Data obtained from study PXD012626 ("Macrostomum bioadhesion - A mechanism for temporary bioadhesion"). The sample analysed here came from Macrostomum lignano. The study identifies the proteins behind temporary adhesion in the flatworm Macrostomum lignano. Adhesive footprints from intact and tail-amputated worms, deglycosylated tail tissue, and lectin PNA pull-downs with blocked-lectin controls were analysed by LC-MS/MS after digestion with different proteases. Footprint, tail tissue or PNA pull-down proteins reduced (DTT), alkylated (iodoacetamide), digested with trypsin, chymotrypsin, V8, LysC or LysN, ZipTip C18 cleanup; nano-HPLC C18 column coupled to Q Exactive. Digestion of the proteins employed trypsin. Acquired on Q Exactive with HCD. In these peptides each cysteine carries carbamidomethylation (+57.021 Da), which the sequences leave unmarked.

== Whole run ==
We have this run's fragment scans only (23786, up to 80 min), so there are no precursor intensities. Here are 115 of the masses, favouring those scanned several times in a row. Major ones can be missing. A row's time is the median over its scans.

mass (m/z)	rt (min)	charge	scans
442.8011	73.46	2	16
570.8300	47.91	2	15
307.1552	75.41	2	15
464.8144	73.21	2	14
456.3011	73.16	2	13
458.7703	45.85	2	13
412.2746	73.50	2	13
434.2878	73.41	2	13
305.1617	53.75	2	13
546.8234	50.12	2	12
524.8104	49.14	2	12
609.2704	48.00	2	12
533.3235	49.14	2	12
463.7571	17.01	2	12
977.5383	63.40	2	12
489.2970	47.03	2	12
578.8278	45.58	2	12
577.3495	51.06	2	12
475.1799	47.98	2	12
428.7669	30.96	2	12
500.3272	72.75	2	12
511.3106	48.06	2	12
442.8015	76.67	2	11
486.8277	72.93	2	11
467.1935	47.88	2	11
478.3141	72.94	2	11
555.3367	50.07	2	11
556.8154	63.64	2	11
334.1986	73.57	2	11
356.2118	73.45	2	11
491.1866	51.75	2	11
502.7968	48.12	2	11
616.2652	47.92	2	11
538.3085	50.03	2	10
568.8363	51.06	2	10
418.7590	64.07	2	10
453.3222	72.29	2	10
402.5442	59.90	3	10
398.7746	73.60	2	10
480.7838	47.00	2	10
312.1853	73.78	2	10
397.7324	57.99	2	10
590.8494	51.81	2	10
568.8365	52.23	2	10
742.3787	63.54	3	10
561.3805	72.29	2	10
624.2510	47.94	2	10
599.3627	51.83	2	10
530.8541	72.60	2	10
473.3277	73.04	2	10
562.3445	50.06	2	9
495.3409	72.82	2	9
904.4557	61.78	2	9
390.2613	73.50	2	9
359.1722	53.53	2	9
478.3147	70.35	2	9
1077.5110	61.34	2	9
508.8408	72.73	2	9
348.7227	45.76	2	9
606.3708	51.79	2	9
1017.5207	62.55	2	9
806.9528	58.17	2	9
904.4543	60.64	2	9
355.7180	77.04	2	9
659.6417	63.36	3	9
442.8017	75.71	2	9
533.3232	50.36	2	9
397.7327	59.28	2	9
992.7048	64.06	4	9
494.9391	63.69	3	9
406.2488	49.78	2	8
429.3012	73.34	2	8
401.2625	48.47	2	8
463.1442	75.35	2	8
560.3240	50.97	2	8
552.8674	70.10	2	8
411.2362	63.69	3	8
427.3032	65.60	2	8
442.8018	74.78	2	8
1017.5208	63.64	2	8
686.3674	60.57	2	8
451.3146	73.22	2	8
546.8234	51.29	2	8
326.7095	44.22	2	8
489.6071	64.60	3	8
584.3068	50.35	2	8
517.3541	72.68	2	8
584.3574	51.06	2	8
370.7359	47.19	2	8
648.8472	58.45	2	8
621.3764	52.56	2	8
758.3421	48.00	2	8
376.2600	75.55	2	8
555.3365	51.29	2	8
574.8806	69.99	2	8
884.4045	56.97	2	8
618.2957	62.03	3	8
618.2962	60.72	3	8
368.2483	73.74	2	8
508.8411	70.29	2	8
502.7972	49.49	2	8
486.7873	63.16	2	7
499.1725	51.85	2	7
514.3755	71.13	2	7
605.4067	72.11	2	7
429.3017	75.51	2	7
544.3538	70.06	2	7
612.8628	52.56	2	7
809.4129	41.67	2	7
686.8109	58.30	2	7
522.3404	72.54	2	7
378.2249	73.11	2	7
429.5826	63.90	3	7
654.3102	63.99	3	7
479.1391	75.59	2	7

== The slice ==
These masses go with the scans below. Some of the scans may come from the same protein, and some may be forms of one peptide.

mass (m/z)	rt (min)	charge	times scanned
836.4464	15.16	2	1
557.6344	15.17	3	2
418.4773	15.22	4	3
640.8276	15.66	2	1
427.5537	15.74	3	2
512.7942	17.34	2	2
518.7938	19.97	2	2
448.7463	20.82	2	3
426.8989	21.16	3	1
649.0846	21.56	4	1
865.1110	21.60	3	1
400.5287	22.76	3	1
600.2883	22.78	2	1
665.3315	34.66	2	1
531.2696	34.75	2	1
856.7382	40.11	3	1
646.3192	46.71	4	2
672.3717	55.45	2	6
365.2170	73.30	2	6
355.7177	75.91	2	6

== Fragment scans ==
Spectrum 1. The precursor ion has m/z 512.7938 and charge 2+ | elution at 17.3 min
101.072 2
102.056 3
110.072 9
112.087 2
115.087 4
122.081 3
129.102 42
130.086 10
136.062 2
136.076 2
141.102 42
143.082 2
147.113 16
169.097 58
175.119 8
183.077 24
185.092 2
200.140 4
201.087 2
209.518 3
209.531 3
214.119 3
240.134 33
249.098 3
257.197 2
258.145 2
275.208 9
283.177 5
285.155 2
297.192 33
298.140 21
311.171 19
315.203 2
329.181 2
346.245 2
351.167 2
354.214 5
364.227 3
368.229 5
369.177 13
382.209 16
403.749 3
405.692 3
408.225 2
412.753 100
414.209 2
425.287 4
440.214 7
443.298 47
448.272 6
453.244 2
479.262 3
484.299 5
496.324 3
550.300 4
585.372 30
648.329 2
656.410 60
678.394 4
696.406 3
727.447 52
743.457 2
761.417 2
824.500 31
Potential peptides:
* (ac)-SAPAAAAPAKK (very high, 99%)
Ions assigned: a1 at 102.056; int. AA-CO at 115.087; y1-H2O at 129.102; y1-NH3 at 130.086; int. AP-CO at 141.102; int. AA at 143.082; y1 at 147.113; int. AP at 169.097; b2-H2O at 183.077; int. AK at 200.140; b2 at 201.087; int. AAA at 214.119; int. APA at 240.134; y2-H2O at 257.197; y2 at 275.208; int. AAAA at 285.155; int. PAK at 297.192; b3 at 298.140; int. APAA at 311.171; y3 at 346.245; b4-H2O at 351.167; y8++ at 364.227; int. APAK at 368.229; b4 at 369.177; int. PAAAA at 382.209; y9++ at 412.753; y4-H2O at 425.287; b5 at 440.214; y4 at 443.298; y10++ at 448.272; int. PAAAAP at 479.262; y6 at 585.372; y7 at 656.410; y8 at 727.447; y9 at 824.500

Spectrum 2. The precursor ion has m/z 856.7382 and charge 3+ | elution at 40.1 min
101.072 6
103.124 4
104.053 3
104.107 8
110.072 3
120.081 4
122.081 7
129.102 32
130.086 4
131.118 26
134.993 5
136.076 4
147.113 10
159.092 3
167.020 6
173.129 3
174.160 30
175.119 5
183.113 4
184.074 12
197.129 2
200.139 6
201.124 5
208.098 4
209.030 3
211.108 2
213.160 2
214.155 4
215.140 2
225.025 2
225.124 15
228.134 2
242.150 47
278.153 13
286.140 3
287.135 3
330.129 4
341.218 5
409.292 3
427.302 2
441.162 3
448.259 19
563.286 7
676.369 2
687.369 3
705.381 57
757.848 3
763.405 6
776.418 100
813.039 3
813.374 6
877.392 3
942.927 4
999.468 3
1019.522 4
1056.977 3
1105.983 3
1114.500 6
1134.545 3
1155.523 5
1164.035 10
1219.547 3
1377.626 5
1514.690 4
Potential peptides:
* IQVDDLNQQHNEDQQSIDGLMK (very high, 99%)
Ions assigned: imm Q at 101.072; imm M at 104.053; imm H at 110.072; y1-H2O at 129.102; y1-NH3 at 130.086; y1 at 147.113; a2 at 214.155; b2-NH3 at 225.124; b2 at 242.150; y2 at 278.153; int. IDG at 286.140; int. VDD at 330.129; b3 at 341.218; y4 at 448.259; y5 at 563.286; y6 at 676.369; y13++ at 757.848; y7 at 763.405; y15-NH3++ at 877.392; y16++ at 942.927; y17++ at 999.468; y9 at 1019.522; y18++ at 1056.977; y19-NH3++ at 1105.983; y19++ at 1114.500; y10 at 1134.545; y20-NH3++ at 1155.523; y20++ at 1164.035; y21-NH3++ at 1219.547; y12 at 1377.626; y13 at 1514.690

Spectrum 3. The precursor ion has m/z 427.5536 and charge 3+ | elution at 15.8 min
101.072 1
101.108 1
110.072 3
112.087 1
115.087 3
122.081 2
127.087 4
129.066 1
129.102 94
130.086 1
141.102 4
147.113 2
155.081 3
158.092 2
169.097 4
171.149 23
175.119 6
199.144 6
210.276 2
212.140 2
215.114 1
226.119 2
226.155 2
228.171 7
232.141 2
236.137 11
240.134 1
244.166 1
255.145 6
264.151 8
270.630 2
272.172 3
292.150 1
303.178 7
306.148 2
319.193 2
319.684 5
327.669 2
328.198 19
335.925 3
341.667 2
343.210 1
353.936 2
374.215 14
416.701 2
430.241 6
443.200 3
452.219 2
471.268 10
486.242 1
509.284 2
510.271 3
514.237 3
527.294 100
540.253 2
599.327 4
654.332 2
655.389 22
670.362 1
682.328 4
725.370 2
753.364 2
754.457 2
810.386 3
Potential peptides:
* GDNRAPAAGPAAGR (very high, 99%)
Ions assigned: imm R-NH3 at 112.087; y1-NH3 at 158.092; y1 at 175.119; y2-NH3 at 215.114; y2 at 232.141; y5++ at 236.137; y3 at 303.178; b6++ at 306.148; b7++ at 341.667; y4 at 374.215; b4 at 443.200; y5 at 471.268; a5 at 486.242; b5 at 514.237; y7 at 599.327; a7 at 654.332; y8 at 670.362; b7 at 682.328; a8 at 725.370; b8 at 753.364; b9 at 810.386
Probably co-isolated: VVKPSAPR, 2+, precursor 427.27. Ions: b2 at 199.144; y2 at 272.172; y3 at 343.210; y4 at 430.241; y5 at 527.294; y6 at 655.389; y7 at 754.457

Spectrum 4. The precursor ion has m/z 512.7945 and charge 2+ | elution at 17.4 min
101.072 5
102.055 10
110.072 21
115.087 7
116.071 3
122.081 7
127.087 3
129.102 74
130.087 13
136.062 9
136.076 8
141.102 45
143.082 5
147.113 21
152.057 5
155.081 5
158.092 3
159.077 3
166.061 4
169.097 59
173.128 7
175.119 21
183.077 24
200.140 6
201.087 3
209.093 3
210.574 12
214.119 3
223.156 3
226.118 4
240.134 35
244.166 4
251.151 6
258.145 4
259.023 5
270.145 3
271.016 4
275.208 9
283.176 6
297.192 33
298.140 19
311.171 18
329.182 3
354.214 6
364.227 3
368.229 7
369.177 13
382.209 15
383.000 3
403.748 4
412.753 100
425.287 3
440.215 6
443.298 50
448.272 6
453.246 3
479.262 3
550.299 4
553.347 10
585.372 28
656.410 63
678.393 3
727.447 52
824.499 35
Same precursor as scan 1 and at about the same time. Recurring here: that scan's y4, y6, y7, y8, y8++, y9, y9++ and y10++.
Potential peptides:
* (ac)-SAPAAAAPAKK (very high, 99%)
Ions assigned: a1 at 102.055; int. AA-CO at 115.087; y1-H2O at 129.102; y1-NH3 at 130.087; int. AP-CO at 141.102; int. AA at 143.082; y1 at 147.113; int. AP at 169.097; b2-H2O at 183.077; int. AK at 200.140; b2 at 201.087; int. AAA at 214.119; int. APA at 240.134; a3 at 270.145; y2 at 275.208; int. PAK at 297.192; b3 at 298.140; int. APAA at 311.171; y8++ at 364.227; int. APAK at 368.229; b4 at 369.177; int. PAAAA at 382.209; y9++ at 412.753; y4-H2O at 425.287; b5 at 440.215; y4 at 443.298; y10++ at 448.272; int. PAAAAP at 479.262; y6 at 585.372; y7 at 656.410; y8 at 727.447; y9 at 824.499

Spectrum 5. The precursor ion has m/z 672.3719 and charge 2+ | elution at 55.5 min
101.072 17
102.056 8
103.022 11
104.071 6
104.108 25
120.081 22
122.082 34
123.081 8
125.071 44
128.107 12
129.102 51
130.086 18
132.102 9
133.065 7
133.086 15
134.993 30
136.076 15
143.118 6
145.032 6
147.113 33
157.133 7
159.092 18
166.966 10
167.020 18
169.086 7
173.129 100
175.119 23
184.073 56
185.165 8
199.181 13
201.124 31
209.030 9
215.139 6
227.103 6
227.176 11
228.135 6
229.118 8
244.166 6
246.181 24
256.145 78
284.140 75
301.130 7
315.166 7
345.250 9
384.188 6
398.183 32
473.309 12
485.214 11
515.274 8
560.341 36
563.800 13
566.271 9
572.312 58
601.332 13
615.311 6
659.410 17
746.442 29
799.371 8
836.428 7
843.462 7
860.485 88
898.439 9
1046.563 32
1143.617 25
Potential peptides: no reliable match

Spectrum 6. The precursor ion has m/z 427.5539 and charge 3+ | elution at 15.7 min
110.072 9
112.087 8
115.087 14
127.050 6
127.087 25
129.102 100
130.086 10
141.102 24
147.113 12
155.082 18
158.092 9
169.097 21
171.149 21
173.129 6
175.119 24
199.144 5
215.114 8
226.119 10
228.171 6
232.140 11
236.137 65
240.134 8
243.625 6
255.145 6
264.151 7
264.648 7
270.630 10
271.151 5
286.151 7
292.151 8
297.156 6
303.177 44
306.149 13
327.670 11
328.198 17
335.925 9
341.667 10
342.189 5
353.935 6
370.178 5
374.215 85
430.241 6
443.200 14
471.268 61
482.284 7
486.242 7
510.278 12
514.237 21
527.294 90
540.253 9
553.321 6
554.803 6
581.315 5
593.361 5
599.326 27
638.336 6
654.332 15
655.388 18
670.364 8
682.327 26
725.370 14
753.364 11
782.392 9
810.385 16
Same precursor as scan 3 and at about the same time. Recurring here: scan 3's y1, y2, y3, y4, y5, y5++, y7 and y8.
Potential peptides:
* GDNRAPAAGPAAGR (very high, 99%)
Ions assigned: imm R-NH3 at 112.087; int. GP-CO at 127.087; int. AP-CO at 141.102; int. GP at 155.082; y1-NH3 at 158.092; int. AP at 169.097; y1 at 175.119; y2-NH3 at 215.114; int. AGP at 226.119; y2 at 232.140; y5++ at 236.137; int. APA at 240.134; y6++ at 264.648; int. NR at 271.151; y3-NH3 at 286.151; int. PAAG at 297.156; y3 at 303.177; b6++ at 306.149; b7++ at 341.667; int. NRA at 342.189; y4 at 374.215; b4 at 443.200; y5 at 471.268; a5 at 486.242; b5 at 514.237; y12++ at 554.803; y7 at 599.326; a7 at 654.332; y8 at 670.364; b7 at 682.327; a8 at 725.370; b8 at 753.364; a9 at 782.392; b9 at 810.385

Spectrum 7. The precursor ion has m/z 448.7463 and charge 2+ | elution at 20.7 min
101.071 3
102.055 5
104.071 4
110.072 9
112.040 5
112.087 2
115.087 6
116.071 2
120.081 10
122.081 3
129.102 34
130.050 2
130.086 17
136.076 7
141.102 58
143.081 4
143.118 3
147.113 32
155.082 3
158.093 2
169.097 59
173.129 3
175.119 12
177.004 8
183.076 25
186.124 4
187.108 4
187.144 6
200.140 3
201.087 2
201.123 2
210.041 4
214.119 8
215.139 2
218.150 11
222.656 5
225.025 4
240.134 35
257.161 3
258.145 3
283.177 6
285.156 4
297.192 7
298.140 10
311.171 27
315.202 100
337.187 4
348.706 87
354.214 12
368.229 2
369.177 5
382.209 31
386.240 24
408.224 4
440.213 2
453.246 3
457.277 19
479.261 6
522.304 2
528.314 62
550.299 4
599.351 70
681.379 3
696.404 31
Compared with scan 1, this peptide measures about 128.10 Da lighter. Recurring here: scan 1's b2, b3, b4, b5 and y1. Moved by the same mass: scan 1's y3 to 218.150 (y2 here), y4 to 315.202 (y3 here), y6 to 457.277 (y5 here), y7 to 528.314 (y6 here), y8 to 599.351 (y7 here).
Potential peptides:
* (ac)-SAPAAAAPAK (very high, 99%)
Ions assigned: a1 at 102.055; int. AA-CO at 115.087; y1-H2O at 129.102; b1 at 130.050; y1-NH3 at 130.086; int. AP-CO at 141.102; int. AA at 143.081; y1 at 147.113; int. AP at 169.097; b2-H2O at 183.076; y2-H2O at 200.140; b2 at 201.087; y2-NH3 at 201.123; int. AAA at 214.119; y2 at 218.150; int. APA at 240.134; int. AAAA at 285.156; y3-H2O at 297.192; b3 at 298.140; int. APAA at 311.171; y3 at 315.202; y8++ at 348.706; y4-H2O at 368.229; b4 at 369.177; int. PAAAA at 382.209; y4 at 386.240; b5 at 440.213; y5 at 457.277; int. PAAAAP at 479.261; y6 at 528.314; y7 at 599.351; y8 at 696.404

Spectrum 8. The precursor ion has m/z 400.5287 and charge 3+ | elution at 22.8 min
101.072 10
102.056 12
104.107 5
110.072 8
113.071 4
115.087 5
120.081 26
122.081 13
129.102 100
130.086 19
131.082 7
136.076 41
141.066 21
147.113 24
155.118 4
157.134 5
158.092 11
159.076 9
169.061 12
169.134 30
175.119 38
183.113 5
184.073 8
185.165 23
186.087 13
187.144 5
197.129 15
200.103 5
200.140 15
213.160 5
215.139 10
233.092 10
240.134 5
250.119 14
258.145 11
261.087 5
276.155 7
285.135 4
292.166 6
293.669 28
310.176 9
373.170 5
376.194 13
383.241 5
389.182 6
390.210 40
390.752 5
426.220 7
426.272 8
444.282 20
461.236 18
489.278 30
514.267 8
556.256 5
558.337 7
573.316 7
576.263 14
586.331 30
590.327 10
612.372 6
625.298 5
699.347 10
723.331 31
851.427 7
Potential peptides:
* ANYKFDANEK (very high, 99%)
Ions assigned: imm E at 102.056; imm F at 120.081; y1-H2O at 129.102; y1-NH3 at 130.086; imm Y at 136.076; y1 at 147.113; a2 at 158.092; b2-NH3 at 169.061; b2 at 186.087; y2-H2O at 258.145; y2 at 276.155; y3-NH3 at 373.170; y7++ at 426.220; y4 at 461.236; y9-NH3++ at 556.256; y5 at 576.263; y6 at 723.331; y7 at 851.427

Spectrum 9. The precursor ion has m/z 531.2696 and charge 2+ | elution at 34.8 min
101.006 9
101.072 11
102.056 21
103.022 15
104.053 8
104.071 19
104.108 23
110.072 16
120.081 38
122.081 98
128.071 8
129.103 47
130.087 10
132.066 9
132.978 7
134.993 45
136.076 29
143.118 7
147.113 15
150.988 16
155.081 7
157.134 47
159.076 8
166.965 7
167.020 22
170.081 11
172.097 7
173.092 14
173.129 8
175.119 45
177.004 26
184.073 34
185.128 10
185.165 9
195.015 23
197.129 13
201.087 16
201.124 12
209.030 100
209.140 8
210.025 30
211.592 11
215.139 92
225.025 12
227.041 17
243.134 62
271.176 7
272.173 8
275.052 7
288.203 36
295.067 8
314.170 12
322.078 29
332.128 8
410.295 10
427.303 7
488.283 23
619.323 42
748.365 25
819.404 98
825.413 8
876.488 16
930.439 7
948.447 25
Potential peptides:
* LEAEMAELR (very high, 99%)
Ions assigned: imm E at 102.056; imm M at 104.053; y1 at 175.119; a2 at 215.139; b2 at 243.134; y2-NH3 at 271.176; y2 at 288.203; b3 at 314.170; int. AEM at 332.128; y4 at 488.283; y5 at 619.323; y6 at 748.365; y7 at 819.404; y8-H2O at 930.439; y8 at 948.447

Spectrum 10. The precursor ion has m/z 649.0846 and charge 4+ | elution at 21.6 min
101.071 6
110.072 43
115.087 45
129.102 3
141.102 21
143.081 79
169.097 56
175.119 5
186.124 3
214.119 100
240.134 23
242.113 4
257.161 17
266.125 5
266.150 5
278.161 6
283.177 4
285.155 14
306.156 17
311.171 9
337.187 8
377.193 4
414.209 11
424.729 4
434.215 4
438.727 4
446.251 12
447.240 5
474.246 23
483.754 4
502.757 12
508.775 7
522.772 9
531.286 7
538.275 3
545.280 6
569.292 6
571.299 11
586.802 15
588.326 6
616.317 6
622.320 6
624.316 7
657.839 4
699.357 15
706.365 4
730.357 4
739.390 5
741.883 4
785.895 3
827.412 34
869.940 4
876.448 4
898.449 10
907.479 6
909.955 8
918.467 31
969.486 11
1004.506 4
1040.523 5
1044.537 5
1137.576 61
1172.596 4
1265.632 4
Potential peptides:
* AAAAPAPAHPPAPAHQPAAAPNANQQR (very high, 99%)
Ions assigned: imm Q at 101.071; imm H at 110.072; a2 at 115.087; int. AP-CO at 141.102; b2 at 143.081; int. AP at 169.097; y1 at 175.119; a3 at 186.124; b3 at 214.119; int. AAP at 240.134; a4 at 257.161; int. HQ at 266.125; int. PAP at 266.150; b4 at 285.155; int. PAH at 306.156; int. AAAP at 311.171; int. APAP at 337.187; int. APAH at 377.193; y7++ at 414.209; int. PAHQ at 434.215; int. PAPAH at 474.246; y4 at 545.280; y11++ at 569.292; int. PAPAHP at 571.299; y5 at 616.317; y6 at 730.357; y15++ at 785.895; y7 at 827.412; y17++ at 869.940; y8 at 898.449; y18-NH3++ at 909.955; y18++ at 918.467; y9 at 969.486; y10 at 1040.523; y11 at 1137.576; y12 at 1265.632

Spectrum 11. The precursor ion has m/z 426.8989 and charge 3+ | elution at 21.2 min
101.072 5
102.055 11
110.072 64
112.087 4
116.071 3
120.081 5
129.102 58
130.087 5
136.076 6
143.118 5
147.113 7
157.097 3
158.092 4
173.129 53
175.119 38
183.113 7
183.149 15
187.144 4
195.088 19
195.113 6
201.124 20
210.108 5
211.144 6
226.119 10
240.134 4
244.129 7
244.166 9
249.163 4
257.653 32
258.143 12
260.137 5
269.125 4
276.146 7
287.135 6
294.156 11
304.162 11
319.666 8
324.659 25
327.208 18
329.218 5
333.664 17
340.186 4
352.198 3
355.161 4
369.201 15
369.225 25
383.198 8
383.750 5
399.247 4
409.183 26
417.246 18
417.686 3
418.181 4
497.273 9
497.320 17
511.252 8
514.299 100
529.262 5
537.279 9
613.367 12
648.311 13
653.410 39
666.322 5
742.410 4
Potential peptides:
* HGVDKEVPIER (very high, 99%)
Ions assigned: imm E at 102.055; imm H at 110.072; imm R-NH3 at 112.087; int. GV-CO at 129.102; int. GV at 157.097; y1-NH3 at 158.092; y1 at 175.119; int. PI-CO at 183.149; b2 at 195.088; int. PI at 211.144; int. KE-H2O at 240.134; int. DK at 244.129; y4++ at 257.653; int. KE at 258.143; b5-H2O++ at 260.137; b3-H2O at 276.146; y2-NH3 at 287.135; b3 at 294.156; y2 at 304.162; b6-H2O++ at 324.659; b6++ at 333.664; int. PIE at 340.186; b7++ at 383.198; b4 at 409.183; y3 at 417.246; y4-NH3 at 497.273; y4 at 514.299; b5 at 537.279; y5 at 613.367; b6-H2O at 648.311; b6 at 666.322; y6 at 742.410

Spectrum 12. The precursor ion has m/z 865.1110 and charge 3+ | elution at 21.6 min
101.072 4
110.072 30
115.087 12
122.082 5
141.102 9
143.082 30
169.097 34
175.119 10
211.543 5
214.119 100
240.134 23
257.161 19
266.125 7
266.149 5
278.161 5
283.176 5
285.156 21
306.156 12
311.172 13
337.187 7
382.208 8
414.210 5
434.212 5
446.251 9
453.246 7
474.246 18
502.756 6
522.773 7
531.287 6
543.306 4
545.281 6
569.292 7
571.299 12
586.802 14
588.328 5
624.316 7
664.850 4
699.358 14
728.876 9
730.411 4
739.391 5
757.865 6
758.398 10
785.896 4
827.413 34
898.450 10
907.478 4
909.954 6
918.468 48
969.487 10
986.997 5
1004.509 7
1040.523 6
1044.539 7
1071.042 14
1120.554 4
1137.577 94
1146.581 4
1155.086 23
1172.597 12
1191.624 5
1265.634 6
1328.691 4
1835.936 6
Same neutral mass as scan 10, in a different charge state and at about the same time. Recurring here: that scan's y8, y9, y10, y11, y11++, y12, y15++ and y18++.
Potential peptides:
* AAAAPAPAHPPAPAHQPAAAPNANQQR (very high, 99%)
Ions assigned: imm Q at 101.072; imm H at 110.072; a2 at 115.087; int. AP-CO at 141.102; b2 at 143.082; int. AP at 169.097; y1 at 175.119; b3 at 214.119; int. AAP at 240.134; a4 at 257.161; int. HQ at 266.125; int. PAP at 266.149; b4 at 285.156; int. PAH at 306.156; int. AAAP at 311.172; int. APAP at 337.187; b5 at 382.208; y7++ at 414.210; int. PAHQ at 434.212; b6 at 453.246; int. PAPAH at 474.246; y4 at 545.281; y11++ at 569.292; int. PAPAHP at 571.299; b15++ at 664.850; b16++ at 728.876; b9 at 758.398; y15++ at 785.896; y7 at 827.413; y8 at 898.450; y18-NH3++ at 909.954; y18++ at 918.468; y9 at 969.487; y19++ at 986.997; y10 at 1040.523; y21++ at 1071.042; y11-NH3 at 1120.554; y11 at 1137.577; y23-NH3++ at 1146.581; y23++ at 1155.086; b14 at 1191.624; y12 at 1265.634; b15 at 1328.691; y18 at 1835.936

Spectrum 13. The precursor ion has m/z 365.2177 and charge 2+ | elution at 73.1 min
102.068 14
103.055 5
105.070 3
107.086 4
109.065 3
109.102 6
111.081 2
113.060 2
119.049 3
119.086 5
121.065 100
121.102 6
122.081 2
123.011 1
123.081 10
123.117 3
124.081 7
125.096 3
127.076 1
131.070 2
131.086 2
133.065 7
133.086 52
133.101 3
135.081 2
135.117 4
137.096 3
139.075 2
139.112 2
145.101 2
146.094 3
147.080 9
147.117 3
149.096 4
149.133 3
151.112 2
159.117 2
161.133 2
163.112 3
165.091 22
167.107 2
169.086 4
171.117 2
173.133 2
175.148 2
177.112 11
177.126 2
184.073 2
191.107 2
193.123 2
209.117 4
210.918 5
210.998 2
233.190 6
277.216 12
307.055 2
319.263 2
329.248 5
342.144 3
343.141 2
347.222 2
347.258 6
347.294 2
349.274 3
Potential peptides: unknown

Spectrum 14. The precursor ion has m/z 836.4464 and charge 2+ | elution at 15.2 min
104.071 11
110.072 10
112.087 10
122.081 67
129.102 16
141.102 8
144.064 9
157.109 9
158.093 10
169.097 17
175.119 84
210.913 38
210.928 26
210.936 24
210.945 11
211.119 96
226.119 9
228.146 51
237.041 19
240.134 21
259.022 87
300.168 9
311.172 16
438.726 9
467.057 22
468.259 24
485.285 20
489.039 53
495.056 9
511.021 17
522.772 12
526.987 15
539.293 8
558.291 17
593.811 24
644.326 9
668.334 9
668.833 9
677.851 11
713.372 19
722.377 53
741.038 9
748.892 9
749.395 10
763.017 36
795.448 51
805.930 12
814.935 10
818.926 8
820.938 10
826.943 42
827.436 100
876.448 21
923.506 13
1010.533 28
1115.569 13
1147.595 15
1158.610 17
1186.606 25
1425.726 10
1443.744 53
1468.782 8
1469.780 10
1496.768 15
Potential peptides:
* ARPAGAHSQPAAAPAAAR at M+1 (very high, 99%)
Ions assigned: imm H at 110.072; imm R-NH3 at 112.087; int. PA-CO at 141.102; y1-H2O at 157.109; y1-NH3 at 158.093; int. PA at 169.097; y1 at 175.119; b2-NH3 at 211.119; int. QP at 226.119; b2 at 228.146; int. PAA at 240.134; y3-NH3 at 300.168; int. PAAA at 311.172; b9++ at 438.726; y5-NH3 at 468.259; y5 at 485.285; b11++ at 522.772; y6-NH3 at 539.293; b12++ at 558.291; b13++ at 593.811; b7-NH3 at 644.326; b15++ at 677.851; b16++ at 713.372; y16++ at 722.377; b17++ at 748.892; b17++ iso1 at 749.395; y9 at 795.448; prec-H2O++ at 826.943; prec-NH3++ at 827.436; b9 at 876.448; y10 at 923.506; y11 at 1010.533; b12 at 1115.569; y12 at 1147.595; a13 at 1158.610; b13 at 1186.606; b16 at 1425.726; y16 at 1443.744; a17 at 1468.782; a17 iso1 at 1469.780; b17 at 1496.768

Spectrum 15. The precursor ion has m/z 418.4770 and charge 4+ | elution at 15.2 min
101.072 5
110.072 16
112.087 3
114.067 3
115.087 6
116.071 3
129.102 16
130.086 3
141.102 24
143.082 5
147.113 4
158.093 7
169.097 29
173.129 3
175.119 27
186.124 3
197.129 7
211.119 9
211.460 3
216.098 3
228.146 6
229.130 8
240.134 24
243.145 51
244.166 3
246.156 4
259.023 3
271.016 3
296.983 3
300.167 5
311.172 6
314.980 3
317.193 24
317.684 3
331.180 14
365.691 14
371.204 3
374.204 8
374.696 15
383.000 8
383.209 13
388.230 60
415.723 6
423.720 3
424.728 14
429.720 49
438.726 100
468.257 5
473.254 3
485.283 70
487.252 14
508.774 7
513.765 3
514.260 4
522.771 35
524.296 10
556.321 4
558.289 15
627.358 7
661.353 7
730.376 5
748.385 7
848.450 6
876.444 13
Potential peptides:
* ARPAGAHSQPAAAPAAAR (very high, 99%)
Ions assigned: imm Q at 101.072; imm H at 110.072; imm R-NH3 at 112.087; int. AA-CO at 115.087; int. PA-CO at 141.102; int. AA at 143.082; y1-NH3 at 158.093; int. PA at 169.097; y1 at 175.119; b2-NH3 at 211.119; int. SQ at 216.098; b2 at 228.146; y2-NH3 at 229.130; int. PAA at 240.134; y5++ at 243.145; y2 at 246.156; y3-NH3 at 300.167; int. PAAA at 311.172; y3 at 317.193; b7++ at 331.180; b8-H2O++ at 365.691; y4-NH3 at 371.204; b8++ at 374.696; y4 at 388.230; b9-H2O++ at 429.720; b9++ at 438.726; y5-NH3 at 468.257; y5 at 485.283; b10++ at 487.252; b11-H2O++ at 513.765; b11-NH3++ at 514.260; b11++ at 522.771; b6 at 524.296; y6 at 556.321; b12++ at 558.289; y7 at 627.358; b7 at 661.353; b8-H2O at 730.376; b8 at 748.385; a9 at 848.450; b9 at 876.444

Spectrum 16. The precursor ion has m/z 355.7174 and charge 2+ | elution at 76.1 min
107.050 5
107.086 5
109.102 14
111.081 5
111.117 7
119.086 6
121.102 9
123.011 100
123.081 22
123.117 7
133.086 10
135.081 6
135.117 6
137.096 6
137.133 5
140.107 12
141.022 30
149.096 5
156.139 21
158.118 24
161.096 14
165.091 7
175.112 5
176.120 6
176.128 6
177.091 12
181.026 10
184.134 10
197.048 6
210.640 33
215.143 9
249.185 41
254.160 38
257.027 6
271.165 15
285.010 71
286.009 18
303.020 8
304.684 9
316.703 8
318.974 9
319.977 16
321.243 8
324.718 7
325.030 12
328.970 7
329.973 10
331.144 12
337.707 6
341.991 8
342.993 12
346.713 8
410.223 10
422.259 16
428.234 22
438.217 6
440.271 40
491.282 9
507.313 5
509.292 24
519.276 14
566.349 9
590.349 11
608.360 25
Potential peptides: none found

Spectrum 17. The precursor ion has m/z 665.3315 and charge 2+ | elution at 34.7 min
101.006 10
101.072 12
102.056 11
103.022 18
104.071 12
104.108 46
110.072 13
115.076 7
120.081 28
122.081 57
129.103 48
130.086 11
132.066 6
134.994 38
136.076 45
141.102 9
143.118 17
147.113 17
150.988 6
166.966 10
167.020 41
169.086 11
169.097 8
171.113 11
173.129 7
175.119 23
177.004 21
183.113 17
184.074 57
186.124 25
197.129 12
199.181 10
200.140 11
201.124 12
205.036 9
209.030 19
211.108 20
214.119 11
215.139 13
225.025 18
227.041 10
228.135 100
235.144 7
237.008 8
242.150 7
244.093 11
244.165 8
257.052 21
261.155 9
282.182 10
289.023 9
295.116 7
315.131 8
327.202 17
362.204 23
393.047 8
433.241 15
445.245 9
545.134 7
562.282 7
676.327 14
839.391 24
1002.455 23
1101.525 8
Potential peptides: unidentified
A peptide near this m/z would explain some peaks: INVYYNEATGGK, 2+, precursor 664.83. Ions: y1 at 147.113; b2 at 228.135; y3 at 261.155; b3 at 327.202; y4 at 362.204; y5 at 433.241; y6 at 562.282; y7 at 676.327; y8 at 839.391; y9 at 1002.455; y10 at 1101.525

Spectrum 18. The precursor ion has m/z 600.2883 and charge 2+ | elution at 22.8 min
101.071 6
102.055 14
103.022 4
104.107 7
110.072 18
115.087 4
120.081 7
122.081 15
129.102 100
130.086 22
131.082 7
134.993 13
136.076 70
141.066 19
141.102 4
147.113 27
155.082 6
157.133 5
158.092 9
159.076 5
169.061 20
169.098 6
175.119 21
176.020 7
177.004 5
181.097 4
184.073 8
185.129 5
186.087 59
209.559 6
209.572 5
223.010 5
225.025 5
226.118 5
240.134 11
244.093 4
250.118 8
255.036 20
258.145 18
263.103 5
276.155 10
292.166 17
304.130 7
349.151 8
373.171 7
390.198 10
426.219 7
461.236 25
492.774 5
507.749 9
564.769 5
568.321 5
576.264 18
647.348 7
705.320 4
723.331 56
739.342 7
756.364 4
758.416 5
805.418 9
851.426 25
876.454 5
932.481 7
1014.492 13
The same neutral mass as scan 8, at another charge and at about the same time. Shared peaks include that scan's b2, y1, y2, y4, y5, y6, y7 and y7++.
Potential peptides:
* ANYKFDANEK (very high, 99%)
Ions assigned: imm E at 102.055; imm F at 120.081; y1-H2O at 129.102; y1-NH3 at 130.086; imm Y at 136.076; y1 at 147.113; a2 at 158.092; b2-NH3 at 169.061; b2 at 186.087; int. NE at 244.093; y2-H2O at 258.145; int. FD at 263.103; y2 at 276.155; int. YK at 292.166; b3 at 349.151; y3-NH3 at 373.171; y3 at 390.198; y7++ at 426.219; y4 at 461.236; y8++ at 507.749; y9++ at 564.769; y5 at 576.264; y6-H2O at 705.320; y6 at 723.331; b6 at 739.342; y7 at 851.426; y8 at 1014.492

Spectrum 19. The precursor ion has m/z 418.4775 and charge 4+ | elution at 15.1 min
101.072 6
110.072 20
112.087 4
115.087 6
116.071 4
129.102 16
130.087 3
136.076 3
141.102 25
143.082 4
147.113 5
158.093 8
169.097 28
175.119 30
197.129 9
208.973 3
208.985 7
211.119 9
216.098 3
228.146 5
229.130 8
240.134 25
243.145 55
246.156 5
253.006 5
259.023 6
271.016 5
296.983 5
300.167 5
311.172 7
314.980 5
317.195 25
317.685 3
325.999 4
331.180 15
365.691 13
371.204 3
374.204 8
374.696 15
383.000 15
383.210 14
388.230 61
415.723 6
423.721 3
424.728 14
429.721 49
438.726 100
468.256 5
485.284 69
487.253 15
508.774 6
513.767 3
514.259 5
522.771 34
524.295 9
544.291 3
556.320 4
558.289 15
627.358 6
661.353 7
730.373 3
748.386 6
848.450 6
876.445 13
The same precursor as scan 15 and at about the same time. Recurring here: that scan's y1, y2, y3, y4, y5, y5++, y6 and y7.
Potential peptides:
* ARPAGAHSQPAAAPAAAR (very high, 99%)
Ions assigned: imm Q at 101.072; imm H at 110.072; imm R-NH3 at 112.087; int. AA-CO at 115.087; int. PA-CO at 141.102; int. AA at 143.082; y1-NH3 at 158.093; int. PA at 169.097; y1 at 175.119; b2-NH3 at 211.119; int. SQ at 216.098; b2 at 228.146; y2-NH3 at 229.130; int. PAA at 240.134; y5++ at 243.145; y2 at 246.156; y3-NH3 at 300.167; int. PAAA at 311.172; y3 at 317.195; b7++ at 331.180; b8-H2O++ at 365.691; y4-NH3 at 371.204; b8++ at 374.696; y4 at 388.230; b9-H2O++ at 429.721; b9++ at 438.726; y5-NH3 at 468.256; y5 at 485.284; b10++ at 487.253; b11-H2O++ at 513.767; b11-NH3++ at 514.259; b11++ at 522.771; b6 at 524.295; y6 at 556.320; b12++ at 558.289; y7 at 627.358; b7 at 661.353; b8-H2O at 730.373; b8 at 748.386; a9 at 848.450; b9 at 876.445

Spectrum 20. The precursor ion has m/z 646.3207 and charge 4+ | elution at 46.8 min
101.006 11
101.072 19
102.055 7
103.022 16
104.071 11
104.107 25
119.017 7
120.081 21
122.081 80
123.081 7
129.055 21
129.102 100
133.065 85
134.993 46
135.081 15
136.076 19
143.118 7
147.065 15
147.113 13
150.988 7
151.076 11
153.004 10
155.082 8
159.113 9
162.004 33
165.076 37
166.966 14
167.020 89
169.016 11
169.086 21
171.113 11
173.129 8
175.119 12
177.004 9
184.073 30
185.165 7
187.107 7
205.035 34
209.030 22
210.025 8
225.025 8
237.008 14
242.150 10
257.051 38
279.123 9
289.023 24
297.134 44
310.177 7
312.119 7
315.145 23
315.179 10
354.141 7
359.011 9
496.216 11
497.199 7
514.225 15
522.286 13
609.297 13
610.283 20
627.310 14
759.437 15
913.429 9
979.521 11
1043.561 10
Potential peptides: no peptide assigned

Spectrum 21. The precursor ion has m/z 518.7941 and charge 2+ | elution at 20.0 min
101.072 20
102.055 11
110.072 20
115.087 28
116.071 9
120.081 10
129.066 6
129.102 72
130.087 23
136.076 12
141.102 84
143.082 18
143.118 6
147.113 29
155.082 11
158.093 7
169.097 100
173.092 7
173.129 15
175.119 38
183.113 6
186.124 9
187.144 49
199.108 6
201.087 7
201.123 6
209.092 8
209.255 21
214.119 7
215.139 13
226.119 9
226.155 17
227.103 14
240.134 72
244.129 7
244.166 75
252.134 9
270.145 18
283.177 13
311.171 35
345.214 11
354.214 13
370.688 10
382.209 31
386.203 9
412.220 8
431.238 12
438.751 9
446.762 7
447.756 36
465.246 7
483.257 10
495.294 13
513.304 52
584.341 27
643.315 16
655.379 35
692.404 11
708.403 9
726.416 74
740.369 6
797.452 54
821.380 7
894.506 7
Potential peptides:
* AAPAAAAPATPK (very high, 99%)
Ions assigned: a2 at 115.087; y1-H2O at 129.102; y1-NH3 at 130.087; int. AP-CO at 141.102; b2 at 143.082; y1 at 147.113; int. AT-H2O at 155.082; int. AP at 169.097; int. AT at 173.092; int. TP at 199.108; int. AAA at 214.119; y2-H2O at 226.155; b3 at 240.134; y2 at 244.166; int. PAT-H2O at 252.134; int. PAT at 270.145; a4 at 283.177; b4 at 311.171; y3 at 345.214; a5 at 354.214; b5 at 382.209; y10-H2O++ at 438.751; y10++ at 447.756; y5-H2O at 495.294; y5 at 513.304; y6 at 584.341; y7 at 655.379; y8-H2O at 708.403; y8 at 726.416; y9 at 797.452; y10 at 894.506

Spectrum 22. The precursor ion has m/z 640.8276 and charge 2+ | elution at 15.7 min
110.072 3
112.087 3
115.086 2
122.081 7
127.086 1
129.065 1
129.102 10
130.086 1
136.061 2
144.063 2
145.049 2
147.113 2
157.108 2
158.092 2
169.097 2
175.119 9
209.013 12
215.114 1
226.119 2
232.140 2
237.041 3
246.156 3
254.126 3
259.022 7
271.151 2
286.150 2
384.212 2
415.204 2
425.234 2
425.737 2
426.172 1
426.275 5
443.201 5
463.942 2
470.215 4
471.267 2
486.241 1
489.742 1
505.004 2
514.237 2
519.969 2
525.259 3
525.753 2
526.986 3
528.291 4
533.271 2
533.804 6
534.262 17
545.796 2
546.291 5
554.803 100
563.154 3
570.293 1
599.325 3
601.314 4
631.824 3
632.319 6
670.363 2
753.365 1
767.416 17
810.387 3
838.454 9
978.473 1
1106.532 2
The same neutral mass as scan 6, in a different charge state and at about the same time. Recurring here: that scan's b8, b9, y1, y2, y5, y7, y8 and y12++.
Potential peptides:
* GDNRAPAAGPAAGR (very high, 99%)
Ions assigned: imm R-NH3 at 112.087; int. AG at 129.065; y1-H2O at 157.108; y1-NH3 at 158.092; int. AP at 169.097; y1 at 175.119; y2-NH3 at 215.114; int. AGP at 226.119; y2 at 232.140; int. NR at 271.151; y3-NH3 at 286.150; y9++ at 384.212; a4 at 415.204; b4-NH3 at 426.172; b4 at 443.201; y5 at 471.267; a5 at 486.241; b11++ at 489.742; b5 at 514.237; b12++ at 525.259; y6 at 528.291; y12-NH3++ at 546.291; y12++ at 554.803; y7 at 599.325; prec-H2O++ at 631.824; prec-NH3++ at 632.319; y8 at 670.363; b8 at 753.365; y9 at 767.416; b9 at 810.387; y10 at 838.454; b11 at 978.473; b13 at 1106.532

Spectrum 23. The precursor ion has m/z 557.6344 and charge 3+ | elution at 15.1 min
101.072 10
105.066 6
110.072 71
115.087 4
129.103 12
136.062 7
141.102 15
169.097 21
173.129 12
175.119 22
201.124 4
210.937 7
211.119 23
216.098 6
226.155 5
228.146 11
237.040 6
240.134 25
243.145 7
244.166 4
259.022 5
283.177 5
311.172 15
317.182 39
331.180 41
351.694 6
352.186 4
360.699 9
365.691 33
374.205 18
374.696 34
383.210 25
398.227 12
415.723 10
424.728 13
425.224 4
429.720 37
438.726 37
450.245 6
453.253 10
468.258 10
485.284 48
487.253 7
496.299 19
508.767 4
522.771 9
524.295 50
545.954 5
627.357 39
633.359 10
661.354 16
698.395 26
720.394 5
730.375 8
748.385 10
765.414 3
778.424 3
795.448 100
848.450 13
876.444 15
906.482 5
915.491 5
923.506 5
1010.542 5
Same neutral mass as scan 19, at another charge and at about the same time. The peaks in common include that scan's b9, b9++, b10++, b11++, y1, y5, y5++ and y7.
Potential peptides:
* ARPAGAHSQPAAAPAAAR (very high, 99%)
Ions assigned: imm Q at 101.072; imm H at 110.072; int. PA-CO at 141.102; int. PA at 169.097; y1 at 175.119; b2-NH3 at 211.119; int. SQ at 216.098; b2 at 228.146; int. PAA at 240.134; y5++ at 243.145; int. PAAA at 311.172; b7++ at 331.180; b8-H2O++ at 365.691; b8++ at 374.696; y9++ at 398.227; b9-H2O++ at 429.720; b9++ at 438.726; b5 at 453.253; y5-NH3 at 468.258; y5 at 485.284; b10++ at 487.253; a6 at 496.299; b11++ at 522.771; b6 at 524.295; y7 at 627.357; a7 at 633.359; b7 at 661.354; y8 at 698.395; a8 at 720.394; b8-H2O at 730.375; b8 at 748.385; y9-NH3 at 778.424; y9 at 795.448; a9 at 848.450; b9 at 876.444; y10-NH3 at 906.482; y10 at 923.506; y11 at 1010.542

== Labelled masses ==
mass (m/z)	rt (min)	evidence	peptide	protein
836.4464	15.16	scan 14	ARPAGAHSQPAAAPAAAR at M+1	Microtubule-associated protein RP/EB family member 1 (A0A267GS60)
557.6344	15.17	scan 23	ARPAGAHSQPAAAPAAAR	Microtubule-associated protein RP/EB family member 1 (A0A267GS60)
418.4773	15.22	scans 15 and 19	ARPAGAHSQPAAAPAAAR	Microtubule-associated protein RP/EB family member 1 (A0A267GS60)
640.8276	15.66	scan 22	GDNRAPAAGPAAGR	Microtubule-associated protein RP/EB family member 1 (A0A267GS60)
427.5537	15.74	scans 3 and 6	GDNRAPAAGPAAGR	Microtubule-associated protein RP/EB family member 1 (A0A267GS60)
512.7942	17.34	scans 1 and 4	(ac)-SAPAAAAPAKK	H15 domain-containing protein (A0A1I8IAY8)
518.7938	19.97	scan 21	AAPAAAAPATPK	H15 domain-containing protein (A0A1I8IAY8)
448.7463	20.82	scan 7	(ac)-SAPAAAAPAK	H15 domain-containing protein (A0A1I8IAY8)
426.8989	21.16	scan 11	HGVDKEVPIER	Microtubule-associated protein RP/EB family member 1 (A0A267GS60)
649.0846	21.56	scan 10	AAAAPAPAHPPAPAHQPAAAPNANQQR	Microtubule-associated protein RP/EB family member 1 (A0A267GS60)
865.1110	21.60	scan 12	AAAAPAPAHPPAPAHQPAAAPNANQQR	Microtubule-associated protein RP/EB family member 1 (A0A267GS60)
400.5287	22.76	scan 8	ANYKFDANEK	H15 domain-containing protein (A0A1I8IAY8)
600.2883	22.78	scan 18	ANYKFDANEK	H15 domain-containing protein (A0A1I8IAY8)
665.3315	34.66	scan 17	not assigned	-
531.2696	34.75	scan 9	LEAEMAELR	Microtubule-associated protein RP/EB family member 1 (A0A267GS60)
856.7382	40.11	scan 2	IQVDDLNQQHNEDQQSIDGLMK	Microtubule-associated protein RP/EB family member 1 (A0A267GS60)
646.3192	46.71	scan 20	not assigned	-
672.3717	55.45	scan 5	not assigned	-
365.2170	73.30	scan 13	not assigned	-
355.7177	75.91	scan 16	not assigned	-

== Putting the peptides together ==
- Scans 1, 4, 7, 8, 18 and 21: 4 peptides of H15 domain-containing protein (A0A1I8IAY8). These scans cover residues 2-12, 56-65 and 186-197 of its 776 residues.
- Scans 2, 3, 6, 9, 10, 11, 12, 14, 15, 19, 22 and 23: 6 peptides of Microtubule-associated protein RP/EB family member 1 (BOX15_Mlig033627g2, A0A267GS60). These scans cover residues 88-98, 144-175 and 199-256 of its 315 residues.